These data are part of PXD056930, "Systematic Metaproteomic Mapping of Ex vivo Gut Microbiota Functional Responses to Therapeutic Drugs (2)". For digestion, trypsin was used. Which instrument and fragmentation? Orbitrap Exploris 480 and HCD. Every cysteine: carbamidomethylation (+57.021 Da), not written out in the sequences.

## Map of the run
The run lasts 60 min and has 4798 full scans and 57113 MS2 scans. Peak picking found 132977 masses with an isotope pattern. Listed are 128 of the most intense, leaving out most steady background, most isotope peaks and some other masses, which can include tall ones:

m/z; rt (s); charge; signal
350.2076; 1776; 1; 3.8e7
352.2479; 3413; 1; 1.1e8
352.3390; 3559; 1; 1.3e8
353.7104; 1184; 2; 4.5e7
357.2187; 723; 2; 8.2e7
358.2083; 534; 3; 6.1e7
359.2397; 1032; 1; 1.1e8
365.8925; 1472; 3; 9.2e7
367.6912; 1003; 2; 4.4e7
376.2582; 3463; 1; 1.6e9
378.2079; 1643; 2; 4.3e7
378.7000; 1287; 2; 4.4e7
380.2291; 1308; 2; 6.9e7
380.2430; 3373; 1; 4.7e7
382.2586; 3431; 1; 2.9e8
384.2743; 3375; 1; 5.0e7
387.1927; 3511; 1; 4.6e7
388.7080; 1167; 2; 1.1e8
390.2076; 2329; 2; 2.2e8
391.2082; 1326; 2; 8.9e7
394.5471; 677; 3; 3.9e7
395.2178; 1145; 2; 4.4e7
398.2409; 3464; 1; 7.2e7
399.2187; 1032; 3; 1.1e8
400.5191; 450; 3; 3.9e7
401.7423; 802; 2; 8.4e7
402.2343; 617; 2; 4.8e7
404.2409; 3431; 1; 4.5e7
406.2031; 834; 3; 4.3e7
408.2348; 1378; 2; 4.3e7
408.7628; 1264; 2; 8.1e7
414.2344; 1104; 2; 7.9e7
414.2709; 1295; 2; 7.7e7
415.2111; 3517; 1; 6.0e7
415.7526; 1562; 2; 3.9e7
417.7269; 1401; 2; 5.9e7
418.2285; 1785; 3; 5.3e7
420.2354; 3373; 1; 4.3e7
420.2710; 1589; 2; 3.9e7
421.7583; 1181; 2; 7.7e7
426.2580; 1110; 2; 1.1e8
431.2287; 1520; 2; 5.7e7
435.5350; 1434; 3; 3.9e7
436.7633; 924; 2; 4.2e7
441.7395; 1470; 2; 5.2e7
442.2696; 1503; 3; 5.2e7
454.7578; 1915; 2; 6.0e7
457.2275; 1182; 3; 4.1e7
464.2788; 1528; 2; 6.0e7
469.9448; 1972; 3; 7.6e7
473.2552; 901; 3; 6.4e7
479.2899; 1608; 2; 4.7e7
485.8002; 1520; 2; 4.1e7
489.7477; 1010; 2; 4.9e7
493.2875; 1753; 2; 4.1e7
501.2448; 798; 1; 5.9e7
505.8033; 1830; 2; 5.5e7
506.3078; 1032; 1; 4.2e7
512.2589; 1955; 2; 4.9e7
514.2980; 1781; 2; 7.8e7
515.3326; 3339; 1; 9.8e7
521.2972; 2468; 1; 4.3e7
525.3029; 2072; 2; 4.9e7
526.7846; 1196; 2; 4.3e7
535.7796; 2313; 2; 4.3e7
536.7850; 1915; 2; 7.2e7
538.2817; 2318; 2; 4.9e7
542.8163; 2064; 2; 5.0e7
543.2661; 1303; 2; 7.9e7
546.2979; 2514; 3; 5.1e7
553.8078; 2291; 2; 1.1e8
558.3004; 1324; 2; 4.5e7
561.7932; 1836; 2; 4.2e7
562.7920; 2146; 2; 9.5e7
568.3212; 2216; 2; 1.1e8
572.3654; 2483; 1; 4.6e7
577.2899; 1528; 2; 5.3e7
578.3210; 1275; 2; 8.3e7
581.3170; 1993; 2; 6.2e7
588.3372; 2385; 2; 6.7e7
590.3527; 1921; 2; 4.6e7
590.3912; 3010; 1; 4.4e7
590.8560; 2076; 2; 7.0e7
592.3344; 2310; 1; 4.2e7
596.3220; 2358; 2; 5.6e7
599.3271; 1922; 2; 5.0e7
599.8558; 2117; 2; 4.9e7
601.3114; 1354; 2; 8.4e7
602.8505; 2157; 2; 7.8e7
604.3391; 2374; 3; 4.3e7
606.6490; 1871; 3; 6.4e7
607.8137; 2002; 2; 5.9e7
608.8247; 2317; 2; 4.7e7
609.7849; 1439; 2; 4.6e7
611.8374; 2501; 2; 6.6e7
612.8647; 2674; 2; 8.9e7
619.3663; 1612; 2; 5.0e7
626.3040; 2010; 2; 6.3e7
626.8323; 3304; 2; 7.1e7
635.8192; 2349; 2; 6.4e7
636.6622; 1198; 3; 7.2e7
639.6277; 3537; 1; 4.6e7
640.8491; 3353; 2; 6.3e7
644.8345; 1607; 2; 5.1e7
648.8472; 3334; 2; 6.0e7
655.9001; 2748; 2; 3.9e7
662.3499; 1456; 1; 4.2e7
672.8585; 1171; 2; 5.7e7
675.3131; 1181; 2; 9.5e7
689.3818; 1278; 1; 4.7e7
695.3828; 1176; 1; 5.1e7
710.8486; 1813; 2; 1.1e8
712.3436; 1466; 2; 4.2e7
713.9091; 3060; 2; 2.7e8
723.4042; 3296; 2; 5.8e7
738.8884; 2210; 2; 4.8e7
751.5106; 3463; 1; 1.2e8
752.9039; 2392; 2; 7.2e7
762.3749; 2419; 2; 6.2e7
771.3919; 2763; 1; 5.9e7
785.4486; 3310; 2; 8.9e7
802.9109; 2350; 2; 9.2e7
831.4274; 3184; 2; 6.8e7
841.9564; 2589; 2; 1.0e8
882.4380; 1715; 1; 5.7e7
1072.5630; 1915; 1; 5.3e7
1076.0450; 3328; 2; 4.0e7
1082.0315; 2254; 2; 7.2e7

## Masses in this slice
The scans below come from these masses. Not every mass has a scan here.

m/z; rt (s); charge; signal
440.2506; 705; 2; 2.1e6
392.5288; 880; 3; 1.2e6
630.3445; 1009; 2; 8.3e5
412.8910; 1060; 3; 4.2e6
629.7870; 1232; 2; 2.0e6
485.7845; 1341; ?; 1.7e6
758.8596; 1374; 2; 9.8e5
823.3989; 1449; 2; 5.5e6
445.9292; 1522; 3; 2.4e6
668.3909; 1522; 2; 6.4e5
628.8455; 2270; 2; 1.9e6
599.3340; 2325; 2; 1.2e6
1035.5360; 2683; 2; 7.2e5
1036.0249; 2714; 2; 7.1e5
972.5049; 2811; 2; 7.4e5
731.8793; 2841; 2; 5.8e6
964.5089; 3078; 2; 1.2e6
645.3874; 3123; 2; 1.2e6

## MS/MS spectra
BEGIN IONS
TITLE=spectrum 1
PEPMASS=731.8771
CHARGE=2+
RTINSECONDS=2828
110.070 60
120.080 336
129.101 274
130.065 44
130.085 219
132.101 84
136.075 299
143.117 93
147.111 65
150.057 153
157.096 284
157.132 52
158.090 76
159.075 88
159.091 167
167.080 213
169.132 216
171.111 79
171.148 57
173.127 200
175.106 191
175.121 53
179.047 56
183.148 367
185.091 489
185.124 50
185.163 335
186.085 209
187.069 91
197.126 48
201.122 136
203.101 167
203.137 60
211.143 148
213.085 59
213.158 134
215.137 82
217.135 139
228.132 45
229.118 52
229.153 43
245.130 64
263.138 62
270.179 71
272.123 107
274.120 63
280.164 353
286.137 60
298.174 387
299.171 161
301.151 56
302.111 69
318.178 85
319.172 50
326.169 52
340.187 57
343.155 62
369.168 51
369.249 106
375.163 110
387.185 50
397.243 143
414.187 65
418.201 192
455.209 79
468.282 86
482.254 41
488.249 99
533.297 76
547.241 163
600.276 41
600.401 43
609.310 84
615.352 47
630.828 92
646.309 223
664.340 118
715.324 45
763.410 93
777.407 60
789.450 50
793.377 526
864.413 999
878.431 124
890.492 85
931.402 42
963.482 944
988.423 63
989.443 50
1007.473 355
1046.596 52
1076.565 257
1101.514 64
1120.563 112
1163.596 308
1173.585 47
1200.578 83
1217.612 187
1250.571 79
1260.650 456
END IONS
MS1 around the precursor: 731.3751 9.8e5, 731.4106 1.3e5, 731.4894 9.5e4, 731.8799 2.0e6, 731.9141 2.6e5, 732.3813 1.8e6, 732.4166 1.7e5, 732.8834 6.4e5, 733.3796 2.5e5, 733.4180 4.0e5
Ranked matches:
1. TTPSIVAFVEGGER 99%
Fragment matches: y4 (418.201); y5 +E (547.241); y6 +V (646.309); y7 +F (793.377); y8 +A (864.413); y9 +V (963.482); y10 +I (1076.565); y11 +S (1163.596); y12 +P (1260.650); y12²⁺ (630.828); b2 +TT (203.101); b4 +PS (387.185); y1-NH3 (158.090); b2-H2O (185.091); a2 (175.106); int. PSI-H2O (280.164); int. TPS (286.137); int. PSI (298.174); int. VAF (318.178); int. PSIV (397.243); int. PSIVA (468.282); immonium F (120.080)

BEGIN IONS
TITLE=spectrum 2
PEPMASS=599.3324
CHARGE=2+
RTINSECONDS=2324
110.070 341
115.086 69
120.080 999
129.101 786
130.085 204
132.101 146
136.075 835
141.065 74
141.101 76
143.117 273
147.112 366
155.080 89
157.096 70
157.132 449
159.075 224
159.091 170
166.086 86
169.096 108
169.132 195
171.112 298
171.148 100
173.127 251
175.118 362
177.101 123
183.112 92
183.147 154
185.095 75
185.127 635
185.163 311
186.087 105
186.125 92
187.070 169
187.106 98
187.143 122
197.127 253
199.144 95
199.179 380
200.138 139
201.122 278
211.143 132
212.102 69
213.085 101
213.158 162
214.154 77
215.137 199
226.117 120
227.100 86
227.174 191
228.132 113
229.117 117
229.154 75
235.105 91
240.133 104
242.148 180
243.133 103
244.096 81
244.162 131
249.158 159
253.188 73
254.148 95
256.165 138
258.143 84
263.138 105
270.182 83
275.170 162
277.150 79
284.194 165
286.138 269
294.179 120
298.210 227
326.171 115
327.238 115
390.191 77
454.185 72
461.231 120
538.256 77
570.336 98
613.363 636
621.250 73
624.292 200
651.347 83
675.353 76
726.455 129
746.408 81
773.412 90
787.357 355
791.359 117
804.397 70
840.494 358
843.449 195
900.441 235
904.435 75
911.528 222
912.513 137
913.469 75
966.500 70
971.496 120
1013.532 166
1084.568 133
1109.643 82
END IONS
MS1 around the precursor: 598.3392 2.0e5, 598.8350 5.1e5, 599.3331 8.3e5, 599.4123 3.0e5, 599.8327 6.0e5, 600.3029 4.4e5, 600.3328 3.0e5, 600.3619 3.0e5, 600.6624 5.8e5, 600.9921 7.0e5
Ranked matches:
1. IALLYYADGAK 99%
Fragment matches: y1 +K (147.112); y3 +GA (275.170); y4 +D (390.191); y5 +A (461.231); y6 +Y (624.292); y7 +Y (787.357); y8 +L (900.441); y9 +L (1013.532); y10 +A (1084.568); b2 +IA (185.127); b3 +L (298.210); y1-H2O (129.101); y1-NH3 (130.085); y2-H2O (200.138); y2-NH3 (201.122); y3-NH3 (258.143); a2 (157.132); immonium Y (136.075)

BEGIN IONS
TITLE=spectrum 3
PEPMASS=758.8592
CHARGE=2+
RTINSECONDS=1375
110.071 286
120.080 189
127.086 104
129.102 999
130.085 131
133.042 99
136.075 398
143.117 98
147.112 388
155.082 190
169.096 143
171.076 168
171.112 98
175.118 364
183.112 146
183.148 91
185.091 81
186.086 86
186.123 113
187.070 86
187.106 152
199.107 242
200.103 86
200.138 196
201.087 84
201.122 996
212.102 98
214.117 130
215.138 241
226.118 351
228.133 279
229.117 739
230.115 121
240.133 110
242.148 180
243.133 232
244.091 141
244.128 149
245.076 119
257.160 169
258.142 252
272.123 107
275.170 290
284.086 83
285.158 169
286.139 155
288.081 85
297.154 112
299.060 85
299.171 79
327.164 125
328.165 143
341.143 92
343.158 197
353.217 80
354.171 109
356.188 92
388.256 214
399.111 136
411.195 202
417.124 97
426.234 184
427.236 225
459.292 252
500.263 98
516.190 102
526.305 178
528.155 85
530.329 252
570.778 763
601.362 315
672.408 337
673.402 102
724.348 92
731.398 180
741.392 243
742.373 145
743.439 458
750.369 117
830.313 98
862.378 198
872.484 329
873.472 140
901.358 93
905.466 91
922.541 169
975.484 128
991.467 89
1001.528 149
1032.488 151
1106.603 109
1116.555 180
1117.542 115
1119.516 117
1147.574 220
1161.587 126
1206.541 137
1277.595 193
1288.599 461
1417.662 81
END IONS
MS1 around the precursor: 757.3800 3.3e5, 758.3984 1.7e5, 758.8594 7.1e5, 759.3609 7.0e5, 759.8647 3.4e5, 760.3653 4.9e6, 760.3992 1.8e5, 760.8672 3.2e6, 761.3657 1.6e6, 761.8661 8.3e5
Ranked matches:
1. VEGDDEEAAAAAIQK 99%
Fragment matches: y1 +K (147.112); y2 +Q (275.170); y3 +I (388.256); y4 +A (459.292); y5 +A (530.329); y6 +A (601.362); y7 +A (672.408); y8 +A (743.439); y9 +E (872.484); y10 +E (1001.528); y11 +D (1116.555); y13 +GD (1288.599); y14 +E (1417.662); b2 +VE (229.117); b3 +G (286.139); b5 +DD (516.190); y1-H2O (129.102); y1-NH3 (130.085); y2-H2O (257.160); a2 (201.122); a3 (258.142); int. AAA (214.117); int. EAA (272.123); int. GDD (288.081); int. EAAA (343.158); int. EGDD (417.124)

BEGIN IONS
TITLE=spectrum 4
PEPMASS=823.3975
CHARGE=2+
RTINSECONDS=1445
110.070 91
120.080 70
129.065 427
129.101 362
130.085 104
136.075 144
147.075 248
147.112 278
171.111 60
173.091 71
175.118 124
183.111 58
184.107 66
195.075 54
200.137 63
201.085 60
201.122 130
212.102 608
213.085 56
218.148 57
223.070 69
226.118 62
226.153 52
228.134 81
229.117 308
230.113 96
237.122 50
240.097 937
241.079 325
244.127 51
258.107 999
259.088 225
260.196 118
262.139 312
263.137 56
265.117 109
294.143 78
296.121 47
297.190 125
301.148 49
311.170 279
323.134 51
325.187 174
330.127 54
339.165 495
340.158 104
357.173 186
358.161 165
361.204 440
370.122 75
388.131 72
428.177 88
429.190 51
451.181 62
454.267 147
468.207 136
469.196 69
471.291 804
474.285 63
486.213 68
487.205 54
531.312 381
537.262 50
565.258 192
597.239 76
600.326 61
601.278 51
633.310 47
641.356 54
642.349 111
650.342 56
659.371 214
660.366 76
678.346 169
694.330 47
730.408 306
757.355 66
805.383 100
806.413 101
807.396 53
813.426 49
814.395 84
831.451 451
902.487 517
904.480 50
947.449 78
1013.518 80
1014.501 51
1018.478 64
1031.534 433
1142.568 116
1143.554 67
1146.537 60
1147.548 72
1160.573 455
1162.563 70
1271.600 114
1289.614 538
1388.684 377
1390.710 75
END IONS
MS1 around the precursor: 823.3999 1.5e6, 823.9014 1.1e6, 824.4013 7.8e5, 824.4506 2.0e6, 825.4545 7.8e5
Ranked matches:
1. EQVEEEATAQGIVDK 99%
Fragment matches: y1 +K (147.112); y2 +D (262.139); y3 +V (361.204); y4 +I (474.285); y5 +G (531.312); y6 +Q (659.371); y7 +A (730.408); y8 +T (831.451); y9 +A (902.487); y10 +E (1031.534); y11 +E (1160.573); y12 +E (1289.614); y13 +V (1388.684); b2 +EQ (258.107); b3 +V (357.173); b4 +E (486.213); y1-H2O (129.101); y1-NH3 (130.085); y2-H2O (244.127); y6-H2O (641.356); y6-NH3 (642.349); y10-H2O (1013.518); y10-NH3 (1014.501); y11-H2O (1142.568); y11-NH3 (1143.554); y12-H2O (1271.600); b2-H2O (240.097); b2-NH3 (241.079); b3-H2O (339.165); b4-H2O (468.207); b4-NH3 (469.196); b5-H2O (597.239); a2 (230.113); p-H2O²⁺ (814.395); int. GI (171.111); int. AT (173.091); int. QV-CO (200.137); int. EA (201.085); int. VE-CO (201.122); int. QV (228.134); int. VE (229.117); int. TAQ (301.148); int. EEA (330.127); int. VEE (358.161); int. EEE-H2O (370.122); int. EEE (388.131)

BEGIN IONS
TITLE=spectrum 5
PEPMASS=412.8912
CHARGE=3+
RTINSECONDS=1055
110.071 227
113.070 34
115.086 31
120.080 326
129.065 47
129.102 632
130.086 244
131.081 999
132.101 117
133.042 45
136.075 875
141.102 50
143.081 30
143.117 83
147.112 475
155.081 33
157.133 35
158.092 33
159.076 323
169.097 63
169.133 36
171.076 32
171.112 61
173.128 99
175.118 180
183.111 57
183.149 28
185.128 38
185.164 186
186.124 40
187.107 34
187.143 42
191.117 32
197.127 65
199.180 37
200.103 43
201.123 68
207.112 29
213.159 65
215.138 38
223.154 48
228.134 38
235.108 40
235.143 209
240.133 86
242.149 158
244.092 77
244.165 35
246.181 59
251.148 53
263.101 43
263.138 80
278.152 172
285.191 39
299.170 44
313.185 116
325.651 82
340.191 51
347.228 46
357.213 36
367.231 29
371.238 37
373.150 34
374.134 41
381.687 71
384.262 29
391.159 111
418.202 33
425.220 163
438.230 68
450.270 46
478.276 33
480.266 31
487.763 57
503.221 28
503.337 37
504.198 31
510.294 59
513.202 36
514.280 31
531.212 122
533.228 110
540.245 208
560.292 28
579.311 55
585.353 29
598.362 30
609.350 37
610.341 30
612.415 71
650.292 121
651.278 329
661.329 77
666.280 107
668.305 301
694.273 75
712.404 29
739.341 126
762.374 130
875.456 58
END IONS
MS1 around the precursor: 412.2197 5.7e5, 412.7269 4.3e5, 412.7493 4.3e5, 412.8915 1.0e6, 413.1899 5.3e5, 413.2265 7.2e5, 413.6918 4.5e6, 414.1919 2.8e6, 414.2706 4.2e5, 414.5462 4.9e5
Ranked matches:
1. VYVLTKDEGGR 95%
Fragment matches: y1 +R (175.118); y4 +EGG (418.202); y5 +D (533.228); y6 +K (661.329); y7 +T (762.374); y7²⁺ (381.687); y8 +L (875.456); y8²⁺ (438.230); y9²⁺ +V (487.763); b2 +VY (263.138); y1-NH3 (158.092); y10-H2O²⁺ (560.292); a2 (235.143); immonium Y (136.075)

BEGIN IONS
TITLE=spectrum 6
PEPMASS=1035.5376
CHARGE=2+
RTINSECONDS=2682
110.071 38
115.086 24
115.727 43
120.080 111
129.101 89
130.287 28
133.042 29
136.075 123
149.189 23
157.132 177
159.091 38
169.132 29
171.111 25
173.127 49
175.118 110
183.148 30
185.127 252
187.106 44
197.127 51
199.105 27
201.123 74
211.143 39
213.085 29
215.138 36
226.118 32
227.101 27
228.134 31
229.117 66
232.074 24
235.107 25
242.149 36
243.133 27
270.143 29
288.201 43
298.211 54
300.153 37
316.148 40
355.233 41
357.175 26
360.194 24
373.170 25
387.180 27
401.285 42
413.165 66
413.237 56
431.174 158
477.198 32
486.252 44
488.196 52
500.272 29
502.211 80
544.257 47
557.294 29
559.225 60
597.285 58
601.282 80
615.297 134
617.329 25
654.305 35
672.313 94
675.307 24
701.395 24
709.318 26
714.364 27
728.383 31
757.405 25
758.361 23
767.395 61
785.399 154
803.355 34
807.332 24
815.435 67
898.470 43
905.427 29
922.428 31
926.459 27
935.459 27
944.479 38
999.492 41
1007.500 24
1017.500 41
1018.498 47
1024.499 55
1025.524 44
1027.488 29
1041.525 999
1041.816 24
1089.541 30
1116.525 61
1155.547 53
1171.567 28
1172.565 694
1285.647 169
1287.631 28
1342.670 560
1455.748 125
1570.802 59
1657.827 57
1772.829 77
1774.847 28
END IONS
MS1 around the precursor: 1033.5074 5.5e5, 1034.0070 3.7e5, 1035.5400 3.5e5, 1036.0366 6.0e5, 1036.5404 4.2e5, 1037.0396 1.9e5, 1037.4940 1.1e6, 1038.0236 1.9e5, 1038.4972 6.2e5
Ranked matches:
1. AIIDSDLGIMPENNGEIIR 90%
Fragment matches: y1 +R (175.118); y2 +I (288.201); y3 +I (401.285); y6 +NGE (701.395); y7 +N (815.435); y8 +E (944.479); y9 +P (1041.525); y10 +M (1172.565); y11 +I (1285.647); y12 +G (1342.670); y13 +L (1455.748); y14 +D (1570.802); y15 +S (1657.827); y16 +D (1772.829); b2 +AI (185.127); b3 +I (298.211); b4 +D (413.237); b5 +S (500.272); b6 +D (615.297); b7 +L (728.383); b8 +G (785.399); b9 +I (898.470); y8-H2O (926.459); y9-NH3 (1024.499); y10-NH3 (1155.547); b6-H2O (597.285); b8-H2O (767.395); a2 (157.132); a8 (757.405); int. LG (171.111); int. PE-CO (199.105); int. ID-CO (201.123); int. EI-CO (215.138); int. PE (227.101); int. ID (229.117); int. EI (243.133); int. GEI (300.153); int. IDS (316.148); int. SDLG (373.170); int. IDSD (431.174)

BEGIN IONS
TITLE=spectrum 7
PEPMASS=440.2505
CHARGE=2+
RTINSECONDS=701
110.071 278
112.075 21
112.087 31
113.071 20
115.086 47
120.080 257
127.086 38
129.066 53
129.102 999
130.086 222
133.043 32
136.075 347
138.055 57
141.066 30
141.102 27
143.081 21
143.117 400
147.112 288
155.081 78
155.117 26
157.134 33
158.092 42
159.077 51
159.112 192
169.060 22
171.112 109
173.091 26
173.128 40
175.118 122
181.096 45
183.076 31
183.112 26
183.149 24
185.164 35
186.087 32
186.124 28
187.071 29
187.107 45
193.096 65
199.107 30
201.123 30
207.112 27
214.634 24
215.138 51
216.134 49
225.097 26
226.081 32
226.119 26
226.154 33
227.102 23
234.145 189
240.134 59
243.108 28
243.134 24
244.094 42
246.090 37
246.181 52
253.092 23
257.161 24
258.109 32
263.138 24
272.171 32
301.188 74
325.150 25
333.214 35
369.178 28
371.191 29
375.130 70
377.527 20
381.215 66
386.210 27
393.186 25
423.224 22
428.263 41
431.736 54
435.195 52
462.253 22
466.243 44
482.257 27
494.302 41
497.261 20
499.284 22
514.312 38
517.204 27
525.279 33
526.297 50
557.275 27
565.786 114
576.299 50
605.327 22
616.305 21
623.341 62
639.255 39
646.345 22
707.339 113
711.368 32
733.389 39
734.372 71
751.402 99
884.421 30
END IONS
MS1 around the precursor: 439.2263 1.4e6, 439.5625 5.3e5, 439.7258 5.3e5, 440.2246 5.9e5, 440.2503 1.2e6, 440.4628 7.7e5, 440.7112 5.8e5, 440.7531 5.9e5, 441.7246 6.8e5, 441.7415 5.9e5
Ranked matches:
1. KAADLFSK 95%
Fragment matches: y1 +K (147.112); y2 +S (234.145); y3 +F (381.215); y4 +L (494.302); y7 +AAD (751.402); b4 (386.210); b5 +L (499.284); b6 +F (646.345); b7 +S (733.389); y1-H2O (129.102); y1-NH3 (130.086); y2-H2O (216.134); y7-NH3 (734.372); b2-NH3 (183.112); b4-NH3 (369.178); b5-NH3 (482.257); p-NH3²⁺ (431.736); int. AAD (258.109); int. AADL (371.191); immonium F (120.080)

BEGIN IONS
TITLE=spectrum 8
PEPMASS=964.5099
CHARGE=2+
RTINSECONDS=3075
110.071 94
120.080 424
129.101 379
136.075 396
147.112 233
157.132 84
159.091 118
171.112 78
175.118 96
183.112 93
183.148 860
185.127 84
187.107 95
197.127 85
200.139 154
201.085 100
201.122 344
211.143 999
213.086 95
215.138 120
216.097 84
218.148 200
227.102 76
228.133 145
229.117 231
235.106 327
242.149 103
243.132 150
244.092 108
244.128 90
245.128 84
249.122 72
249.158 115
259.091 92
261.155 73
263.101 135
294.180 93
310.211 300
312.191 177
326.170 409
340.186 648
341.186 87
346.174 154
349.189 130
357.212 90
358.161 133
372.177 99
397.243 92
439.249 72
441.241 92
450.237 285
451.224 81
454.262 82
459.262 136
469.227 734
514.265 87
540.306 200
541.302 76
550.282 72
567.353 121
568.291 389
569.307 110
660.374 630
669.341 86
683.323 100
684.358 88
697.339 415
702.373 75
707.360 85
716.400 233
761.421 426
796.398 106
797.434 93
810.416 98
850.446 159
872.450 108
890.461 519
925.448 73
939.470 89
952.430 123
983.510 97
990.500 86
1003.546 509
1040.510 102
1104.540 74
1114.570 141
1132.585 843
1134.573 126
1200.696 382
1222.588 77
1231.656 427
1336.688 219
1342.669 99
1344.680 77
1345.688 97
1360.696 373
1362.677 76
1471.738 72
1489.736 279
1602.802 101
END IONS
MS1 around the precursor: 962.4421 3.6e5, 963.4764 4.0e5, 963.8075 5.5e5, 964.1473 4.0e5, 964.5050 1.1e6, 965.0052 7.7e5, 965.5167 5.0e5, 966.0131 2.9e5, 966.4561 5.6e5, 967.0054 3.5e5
Ranked matches:
1. DLPLEEVEIETPITMAK 90%
Fragment matches: y1 +K (147.112); y2 +A (218.148); y3 +M (349.189); y4 +T (450.237); y6 +PI (660.374); y7 +T (761.421); y8 +E (890.461); y9 +I (1003.546); y10 +E (1132.585); y11 +V (1231.656); y12 +E (1360.696); y13 +E (1489.736); y15²⁺ +PL (850.446); b2 +DL (229.117); b3 +P (326.170); b4 +L (439.249); b5 +E (568.291); b6 +E (697.339); b7 +V (796.398); b8 +E (925.448); y1-H2O (129.101); y2-H2O (200.139); y8-H2O (872.450); y10-H2O (1114.570); y13-H2O (1471.738); b5-H2O (550.282); a2 (201.122); a6 (669.341); int. TPI-H2O (294.180); int. TPI (312.191); int. PLE (340.186); int. EEV (358.161); int. LEE (372.177); int. PLEE (469.227); int. PITMA (514.265)

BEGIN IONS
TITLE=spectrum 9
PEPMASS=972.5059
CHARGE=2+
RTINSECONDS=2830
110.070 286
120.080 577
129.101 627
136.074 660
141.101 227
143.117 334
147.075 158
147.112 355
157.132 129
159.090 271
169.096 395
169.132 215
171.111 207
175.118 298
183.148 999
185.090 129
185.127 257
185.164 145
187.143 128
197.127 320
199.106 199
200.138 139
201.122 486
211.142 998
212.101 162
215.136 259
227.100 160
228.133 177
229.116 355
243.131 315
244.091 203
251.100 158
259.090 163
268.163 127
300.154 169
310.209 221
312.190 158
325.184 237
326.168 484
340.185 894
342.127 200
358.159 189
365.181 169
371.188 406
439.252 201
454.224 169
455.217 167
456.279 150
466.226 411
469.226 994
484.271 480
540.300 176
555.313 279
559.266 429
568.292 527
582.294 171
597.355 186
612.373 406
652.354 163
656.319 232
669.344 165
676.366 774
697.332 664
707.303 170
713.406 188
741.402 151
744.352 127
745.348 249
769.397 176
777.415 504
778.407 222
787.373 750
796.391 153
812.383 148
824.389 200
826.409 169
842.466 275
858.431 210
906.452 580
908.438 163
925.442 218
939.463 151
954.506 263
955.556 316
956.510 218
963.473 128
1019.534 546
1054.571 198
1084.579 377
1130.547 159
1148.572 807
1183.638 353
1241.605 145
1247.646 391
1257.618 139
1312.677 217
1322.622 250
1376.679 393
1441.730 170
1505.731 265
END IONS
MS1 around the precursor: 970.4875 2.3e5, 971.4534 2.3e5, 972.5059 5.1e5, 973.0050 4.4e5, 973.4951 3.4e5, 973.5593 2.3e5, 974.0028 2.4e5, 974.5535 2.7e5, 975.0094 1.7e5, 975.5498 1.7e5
Compared with scan 8, this peptide measures about 15.99 Da heavier. Recurring here: scan 8's b2, b3, b4, b5, b6, b7, b8 and y1. Shifted by that mass: scan 8's y3 to 365.181, y4 to 466.226, y6 to 676.366, y7 to 777.415, y8 to 906.452.
Ranked matches:
1. DLPLEEVEIETPITM[Oxidation]AK 90%
Fragment matches: y1 +K (147.112); y3 +M[Oxidation]A (365.181); y4 +T (466.226); y6 +PI (676.366); y7 +T (777.415); y8 +E (906.452); y9 +I (1019.534); y10 +E (1148.572); y11 +V (1247.646); y12 +E (1376.679); y13 +E (1505.731); y15²⁺ +PL (858.431); b2 +DL (229.116); b3 +P (326.168); b4 +L (439.252); b5 +E (568.292); b6 +E (697.332); b7 +V (796.391); b8 +E (925.442); y1-H2O (129.101); y2-H2O (200.138); y10-CH4SO (1084.579); y10-H2O (1130.547); y11-CH4SO (1183.638); y12-CH4SO (1312.677); y13-CH4SO (1441.730); y13-H2O²⁺ (744.352); a2 (201.122); a5 (540.300); p-H2O²⁺ (963.473); int. TPI (312.190); int. PLE (340.185); int. EEV (358.159); int. PLEE (469.226)

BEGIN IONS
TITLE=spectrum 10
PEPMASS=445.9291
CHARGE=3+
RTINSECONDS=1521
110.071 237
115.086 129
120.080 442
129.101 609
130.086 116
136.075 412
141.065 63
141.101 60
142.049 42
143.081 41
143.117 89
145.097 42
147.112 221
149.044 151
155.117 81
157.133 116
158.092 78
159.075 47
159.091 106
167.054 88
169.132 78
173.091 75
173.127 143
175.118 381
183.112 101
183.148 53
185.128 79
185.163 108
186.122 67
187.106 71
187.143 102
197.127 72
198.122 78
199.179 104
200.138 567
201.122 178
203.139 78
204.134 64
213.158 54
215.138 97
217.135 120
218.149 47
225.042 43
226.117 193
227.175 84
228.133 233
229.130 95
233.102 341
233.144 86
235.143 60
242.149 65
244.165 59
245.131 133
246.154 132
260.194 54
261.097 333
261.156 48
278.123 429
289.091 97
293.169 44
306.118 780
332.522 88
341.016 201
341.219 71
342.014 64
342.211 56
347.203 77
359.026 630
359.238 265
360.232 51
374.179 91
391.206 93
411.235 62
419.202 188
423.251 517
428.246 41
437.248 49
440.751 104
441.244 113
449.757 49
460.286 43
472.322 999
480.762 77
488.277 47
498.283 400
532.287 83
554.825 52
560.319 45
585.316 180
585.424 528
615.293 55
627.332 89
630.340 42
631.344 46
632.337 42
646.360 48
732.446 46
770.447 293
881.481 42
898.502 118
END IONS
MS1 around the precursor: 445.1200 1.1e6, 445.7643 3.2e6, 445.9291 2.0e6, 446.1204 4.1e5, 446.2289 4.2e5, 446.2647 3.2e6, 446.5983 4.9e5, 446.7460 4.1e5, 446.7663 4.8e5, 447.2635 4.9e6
Ranked matches:
1. NLLPQGKPEALR 98%
Fragment matches: y1 +R (175.118); y3 +AL (359.238); y4 +E (488.277); y5²⁺ +P (293.169); y7 +GK (770.447); y8 +Q (898.502); y8²⁺ (449.757); y9²⁺ +P (498.283); y9³⁺ (332.522); y10²⁺ +L (554.825); b2 +NL (228.133); b3 +L (341.219); y1-NH3 (158.092); y3-NH3 (342.211); y8-NH3 (881.481); y8-H2O²⁺ (440.751); y8-NH3²⁺ (441.244); b9-NH3²⁺ (480.762); a2 (200.138)

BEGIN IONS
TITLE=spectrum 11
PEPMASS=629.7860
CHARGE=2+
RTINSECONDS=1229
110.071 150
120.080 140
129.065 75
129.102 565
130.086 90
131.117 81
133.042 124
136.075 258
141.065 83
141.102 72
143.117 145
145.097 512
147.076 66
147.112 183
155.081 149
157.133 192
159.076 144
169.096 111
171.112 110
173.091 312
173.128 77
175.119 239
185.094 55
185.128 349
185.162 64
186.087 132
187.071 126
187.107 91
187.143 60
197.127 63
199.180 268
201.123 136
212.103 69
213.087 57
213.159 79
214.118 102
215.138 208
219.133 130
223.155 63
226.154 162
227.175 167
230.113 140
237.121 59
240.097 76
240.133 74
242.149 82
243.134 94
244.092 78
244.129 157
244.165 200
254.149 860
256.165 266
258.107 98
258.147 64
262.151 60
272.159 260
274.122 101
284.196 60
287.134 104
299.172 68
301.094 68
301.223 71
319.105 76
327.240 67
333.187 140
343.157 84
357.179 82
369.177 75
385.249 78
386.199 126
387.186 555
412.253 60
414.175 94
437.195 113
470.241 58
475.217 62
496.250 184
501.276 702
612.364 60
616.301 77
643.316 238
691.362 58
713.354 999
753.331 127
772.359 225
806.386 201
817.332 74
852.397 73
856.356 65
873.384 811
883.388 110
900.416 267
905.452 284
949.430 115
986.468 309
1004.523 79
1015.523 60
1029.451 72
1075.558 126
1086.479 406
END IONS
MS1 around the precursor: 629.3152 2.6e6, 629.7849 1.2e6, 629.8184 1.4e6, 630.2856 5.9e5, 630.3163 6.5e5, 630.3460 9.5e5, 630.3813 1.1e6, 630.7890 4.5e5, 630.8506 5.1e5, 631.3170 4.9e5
Ranked matches:
1. TAGEQEFYASR 99%
Fragment matches: y1 +R (175.119); y2 +S (262.151); y3 +A (333.187); y4 +Y (496.250); y5 +F (643.316); y6 +E (772.359); y7 +Q (900.416); y8 +E (1029.451); y9 +G (1086.479); b2 +TA (173.091); b3 +G (230.113); y7-NH3 (883.388); b2-H2O (155.081); b3-H2O (212.103); a2 (145.097); int. AGE-H2O (240.097); int. AGE (258.107); immonium F (120.080); immonium Y (136.075)

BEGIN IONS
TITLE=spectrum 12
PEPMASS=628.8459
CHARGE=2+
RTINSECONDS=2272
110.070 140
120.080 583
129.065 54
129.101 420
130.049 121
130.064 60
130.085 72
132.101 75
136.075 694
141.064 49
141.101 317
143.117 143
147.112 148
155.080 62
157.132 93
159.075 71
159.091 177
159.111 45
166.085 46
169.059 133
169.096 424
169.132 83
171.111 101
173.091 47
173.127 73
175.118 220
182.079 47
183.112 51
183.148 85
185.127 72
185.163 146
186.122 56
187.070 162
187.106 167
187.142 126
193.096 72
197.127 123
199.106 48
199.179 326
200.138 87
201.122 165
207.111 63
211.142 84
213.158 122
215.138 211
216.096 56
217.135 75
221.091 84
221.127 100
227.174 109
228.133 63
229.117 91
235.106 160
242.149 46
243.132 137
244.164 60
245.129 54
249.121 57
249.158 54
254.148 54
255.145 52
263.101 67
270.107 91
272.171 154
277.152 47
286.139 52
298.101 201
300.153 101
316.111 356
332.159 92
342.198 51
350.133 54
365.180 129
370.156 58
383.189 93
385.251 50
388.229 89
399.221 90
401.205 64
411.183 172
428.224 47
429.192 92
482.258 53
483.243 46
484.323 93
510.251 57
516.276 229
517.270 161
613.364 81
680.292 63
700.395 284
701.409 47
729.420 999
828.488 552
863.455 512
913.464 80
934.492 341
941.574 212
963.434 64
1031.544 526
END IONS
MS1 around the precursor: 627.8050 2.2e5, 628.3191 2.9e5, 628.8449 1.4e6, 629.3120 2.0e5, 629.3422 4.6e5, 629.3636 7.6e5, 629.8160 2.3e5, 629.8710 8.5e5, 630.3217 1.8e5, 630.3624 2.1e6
Ranked matches:
1. EGELVVLENVR 99%
Fragment matches: y1 +R (175.118); y3 +NV (388.229); y4 +E (517.270); y6 +VL (729.420); y7 +V (828.488); y8 +L (941.574); b2 +EG (187.070); b3 +E (316.111); b4 +L (429.192); b2-H2O (169.059); b3-H2O (298.101); b4-H2O (411.183); b5-H2O (510.251); a2 (159.075); int. GEL (300.153); int. ELV (342.198); int. GELV (399.221)

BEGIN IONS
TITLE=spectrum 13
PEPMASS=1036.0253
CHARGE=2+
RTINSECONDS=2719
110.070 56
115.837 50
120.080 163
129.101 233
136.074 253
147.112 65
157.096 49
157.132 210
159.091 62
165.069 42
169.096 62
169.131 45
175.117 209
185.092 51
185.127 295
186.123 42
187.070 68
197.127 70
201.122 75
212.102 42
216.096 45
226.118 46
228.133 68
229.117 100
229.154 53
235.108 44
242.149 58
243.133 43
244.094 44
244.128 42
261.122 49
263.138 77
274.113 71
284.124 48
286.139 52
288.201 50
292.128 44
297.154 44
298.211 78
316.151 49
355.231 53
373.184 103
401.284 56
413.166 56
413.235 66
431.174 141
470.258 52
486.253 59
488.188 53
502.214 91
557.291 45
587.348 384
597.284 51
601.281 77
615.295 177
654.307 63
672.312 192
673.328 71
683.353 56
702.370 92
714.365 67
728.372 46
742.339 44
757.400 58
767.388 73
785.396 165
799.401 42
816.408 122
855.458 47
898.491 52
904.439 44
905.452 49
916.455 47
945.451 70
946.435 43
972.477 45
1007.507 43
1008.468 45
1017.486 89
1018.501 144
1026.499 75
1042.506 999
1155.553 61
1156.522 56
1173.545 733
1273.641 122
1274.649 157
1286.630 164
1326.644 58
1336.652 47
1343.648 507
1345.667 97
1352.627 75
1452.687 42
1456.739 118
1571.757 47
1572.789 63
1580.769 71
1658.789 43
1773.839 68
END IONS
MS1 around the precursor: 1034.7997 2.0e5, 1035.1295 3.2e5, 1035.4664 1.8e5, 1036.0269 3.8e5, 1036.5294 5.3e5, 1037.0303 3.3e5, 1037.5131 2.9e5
Compared with scan 6, the neutral mass is about 0.98 Da heavier. Shared peaks include scan 6's b4, b6, b7, b8, b9, y1, y2 and y3. Moved by the same mass: that scan's y6 to 702.370, y7 to 816.408, y8 to 945.451, y9 to 1042.506, y10 to 1173.545.
Ranked matches:
1. AIIDSDLGIMPENN[Deamidated]GEIIR 99%
Fragment matches: y1 +R (175.117); y2 +I (288.201); y3 +I (401.284); y5 +GE (587.348); y6 +N[Deamidated] (702.370); y7 +N (816.408); y8 +E (945.451); y9 +P (1042.506); y10 +M (1173.545); y11 +I (1286.630); y12 +G (1343.648); y13 +L (1456.739); y14 +D (1571.757); y15 +S (1658.789); y16 +D (1773.839); b2 +AI (185.127); b3 +I (298.211); b4 +D (413.235); b6 +SD (615.295); b7 +L (728.372); b8 +G (785.396); b9 +I (898.491); y10-NH3 (1156.522); b6-H2O (597.284); b8-H2O (767.388); b13-NH3 (1352.627); a2 (157.132); a8 (757.400); int. GE (187.070); int. ID-CO (201.122); int. ID (229.117); int. EI (243.133); int. DLG (286.139); int. IDSD (431.174)

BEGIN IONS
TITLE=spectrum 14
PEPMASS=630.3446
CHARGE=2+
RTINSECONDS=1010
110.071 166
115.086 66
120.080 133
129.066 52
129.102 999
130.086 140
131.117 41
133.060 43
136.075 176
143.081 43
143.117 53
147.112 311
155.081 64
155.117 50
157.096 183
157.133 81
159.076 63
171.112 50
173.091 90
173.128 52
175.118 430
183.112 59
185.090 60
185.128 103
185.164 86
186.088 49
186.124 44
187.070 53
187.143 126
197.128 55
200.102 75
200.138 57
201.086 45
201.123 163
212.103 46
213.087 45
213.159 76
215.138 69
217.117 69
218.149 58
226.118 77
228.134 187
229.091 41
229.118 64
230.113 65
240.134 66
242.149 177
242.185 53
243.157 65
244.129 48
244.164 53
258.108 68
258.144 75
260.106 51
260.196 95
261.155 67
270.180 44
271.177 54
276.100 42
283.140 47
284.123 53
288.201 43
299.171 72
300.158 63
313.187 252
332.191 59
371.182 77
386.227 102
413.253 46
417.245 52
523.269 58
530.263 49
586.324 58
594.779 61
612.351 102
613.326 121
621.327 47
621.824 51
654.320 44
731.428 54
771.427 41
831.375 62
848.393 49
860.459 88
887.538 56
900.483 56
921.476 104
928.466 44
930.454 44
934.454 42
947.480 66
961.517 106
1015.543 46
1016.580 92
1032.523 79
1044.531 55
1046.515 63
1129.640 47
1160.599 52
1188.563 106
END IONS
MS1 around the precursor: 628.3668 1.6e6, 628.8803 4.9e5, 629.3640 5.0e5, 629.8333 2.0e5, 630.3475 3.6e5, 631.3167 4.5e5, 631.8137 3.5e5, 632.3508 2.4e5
Ranked matches:
1. VGAATEVELKDK 99%
Fragment matches: y1 +K (147.112); y6 (731.428); y7 +E (860.459); y8 +T (961.517); y11 +GAA (1160.599); b2 +VG (157.096); b3 +A (228.134); b4 +A (299.171); y1-NH3 (130.086); y2-H2O (244.129); a2 (129.102); a3 (200.138); a4 (271.177); p-NH3²⁺ (621.824); int. GAA (200.102)

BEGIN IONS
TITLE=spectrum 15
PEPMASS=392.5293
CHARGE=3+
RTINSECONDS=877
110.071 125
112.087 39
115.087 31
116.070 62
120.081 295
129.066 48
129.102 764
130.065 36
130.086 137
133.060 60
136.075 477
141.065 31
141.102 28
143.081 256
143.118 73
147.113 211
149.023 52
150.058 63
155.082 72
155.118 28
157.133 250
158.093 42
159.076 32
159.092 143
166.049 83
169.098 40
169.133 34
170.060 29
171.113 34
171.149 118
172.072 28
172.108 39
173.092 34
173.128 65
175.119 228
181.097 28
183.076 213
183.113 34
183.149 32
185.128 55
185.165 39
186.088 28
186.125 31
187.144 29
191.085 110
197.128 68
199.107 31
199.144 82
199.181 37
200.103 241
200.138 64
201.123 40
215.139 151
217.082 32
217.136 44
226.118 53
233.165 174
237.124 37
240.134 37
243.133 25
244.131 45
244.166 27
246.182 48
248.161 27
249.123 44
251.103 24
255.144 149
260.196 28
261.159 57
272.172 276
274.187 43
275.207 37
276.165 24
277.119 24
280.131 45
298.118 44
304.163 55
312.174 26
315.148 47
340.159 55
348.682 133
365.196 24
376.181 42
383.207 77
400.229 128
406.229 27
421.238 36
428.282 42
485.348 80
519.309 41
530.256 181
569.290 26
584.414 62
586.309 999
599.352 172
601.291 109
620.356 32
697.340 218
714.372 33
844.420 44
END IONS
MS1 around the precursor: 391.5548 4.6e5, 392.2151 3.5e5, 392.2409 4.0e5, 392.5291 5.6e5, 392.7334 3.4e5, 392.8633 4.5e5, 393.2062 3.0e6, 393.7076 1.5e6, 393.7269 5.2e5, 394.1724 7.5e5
Ranked matches:
1. SMIDKAPEER 85%
2. something else 15%
Fragment matches: y1 +R (175.119); y2 +E (304.163); y4 +PE (530.256); y5 +A (601.291); y6²⁺ +K (365.196); y7 +D (844.420); y1-NH3 (158.093); b6-NH3²⁺ (315.148); a2 (191.085); immonium R-NH3 (112.087)

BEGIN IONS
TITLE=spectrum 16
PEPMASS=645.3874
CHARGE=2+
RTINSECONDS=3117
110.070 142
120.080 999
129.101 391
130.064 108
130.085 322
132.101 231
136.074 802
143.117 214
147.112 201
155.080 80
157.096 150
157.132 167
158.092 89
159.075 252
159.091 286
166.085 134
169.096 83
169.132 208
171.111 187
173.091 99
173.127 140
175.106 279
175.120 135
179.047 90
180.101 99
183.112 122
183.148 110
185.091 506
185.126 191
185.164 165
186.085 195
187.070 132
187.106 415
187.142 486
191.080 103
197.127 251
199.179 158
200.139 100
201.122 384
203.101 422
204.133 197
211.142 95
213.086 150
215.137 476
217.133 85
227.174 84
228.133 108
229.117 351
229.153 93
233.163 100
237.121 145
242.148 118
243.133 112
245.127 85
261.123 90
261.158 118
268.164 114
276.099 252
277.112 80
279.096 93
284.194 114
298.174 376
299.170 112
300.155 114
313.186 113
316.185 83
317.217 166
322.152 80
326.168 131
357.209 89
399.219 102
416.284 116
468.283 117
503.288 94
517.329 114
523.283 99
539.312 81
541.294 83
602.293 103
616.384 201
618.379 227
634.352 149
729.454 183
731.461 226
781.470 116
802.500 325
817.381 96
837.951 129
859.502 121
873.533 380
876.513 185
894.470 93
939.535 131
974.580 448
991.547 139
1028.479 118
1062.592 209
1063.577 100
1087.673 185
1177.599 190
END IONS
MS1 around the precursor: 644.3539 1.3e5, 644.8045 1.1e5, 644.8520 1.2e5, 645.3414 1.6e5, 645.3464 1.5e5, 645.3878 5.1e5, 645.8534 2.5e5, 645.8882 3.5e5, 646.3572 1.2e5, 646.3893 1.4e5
Ranked matches:
1. TTLTAAITKVLAS 99%
Fragment matches: y5 (517.329); y6 +T (618.379); y7 +I (731.461); y8 +A (802.500); y9 +A (873.533); y10 +T (974.580); y11 +L (1087.673); b2 +TT (203.101); b3 +L (316.185); y2-H2O (159.075); b2-H2O (185.091); b3-H2O (298.174); b4-H2O (399.219); b6-H2O (541.294); a2 (175.106); int. VLA (284.194); int. LTAA (357.209)

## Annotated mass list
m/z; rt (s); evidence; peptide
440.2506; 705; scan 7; KAADLFSK
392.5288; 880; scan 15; SMIDKAPEER
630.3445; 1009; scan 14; VGAATEVELKDK
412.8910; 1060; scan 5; VYVLTKDEGGR
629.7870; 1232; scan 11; TAGEQEFYASR
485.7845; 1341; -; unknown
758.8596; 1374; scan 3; VEGDDEEAAAAAIQK
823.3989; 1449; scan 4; EQVEEEATAQGIVDK
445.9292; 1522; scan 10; NLLPQGKPEALR
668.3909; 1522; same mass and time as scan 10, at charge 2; NLLPQGKPEALR
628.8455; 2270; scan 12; EGELVVLENVR
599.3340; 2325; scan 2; IALLYYADGAK
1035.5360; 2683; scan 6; AIIDSDLGIMPENNGEIIR
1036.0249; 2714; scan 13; AIIDSDLGIMPENN[Deamidated]GEIIR
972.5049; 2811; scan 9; DLPLEEVEIETPITM[Oxidation]AK
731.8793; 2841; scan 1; TTPSIVAFVEGGER
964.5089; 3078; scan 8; DLPLEEVEIETPITMAK
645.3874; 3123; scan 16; TTLTAAITKVLAS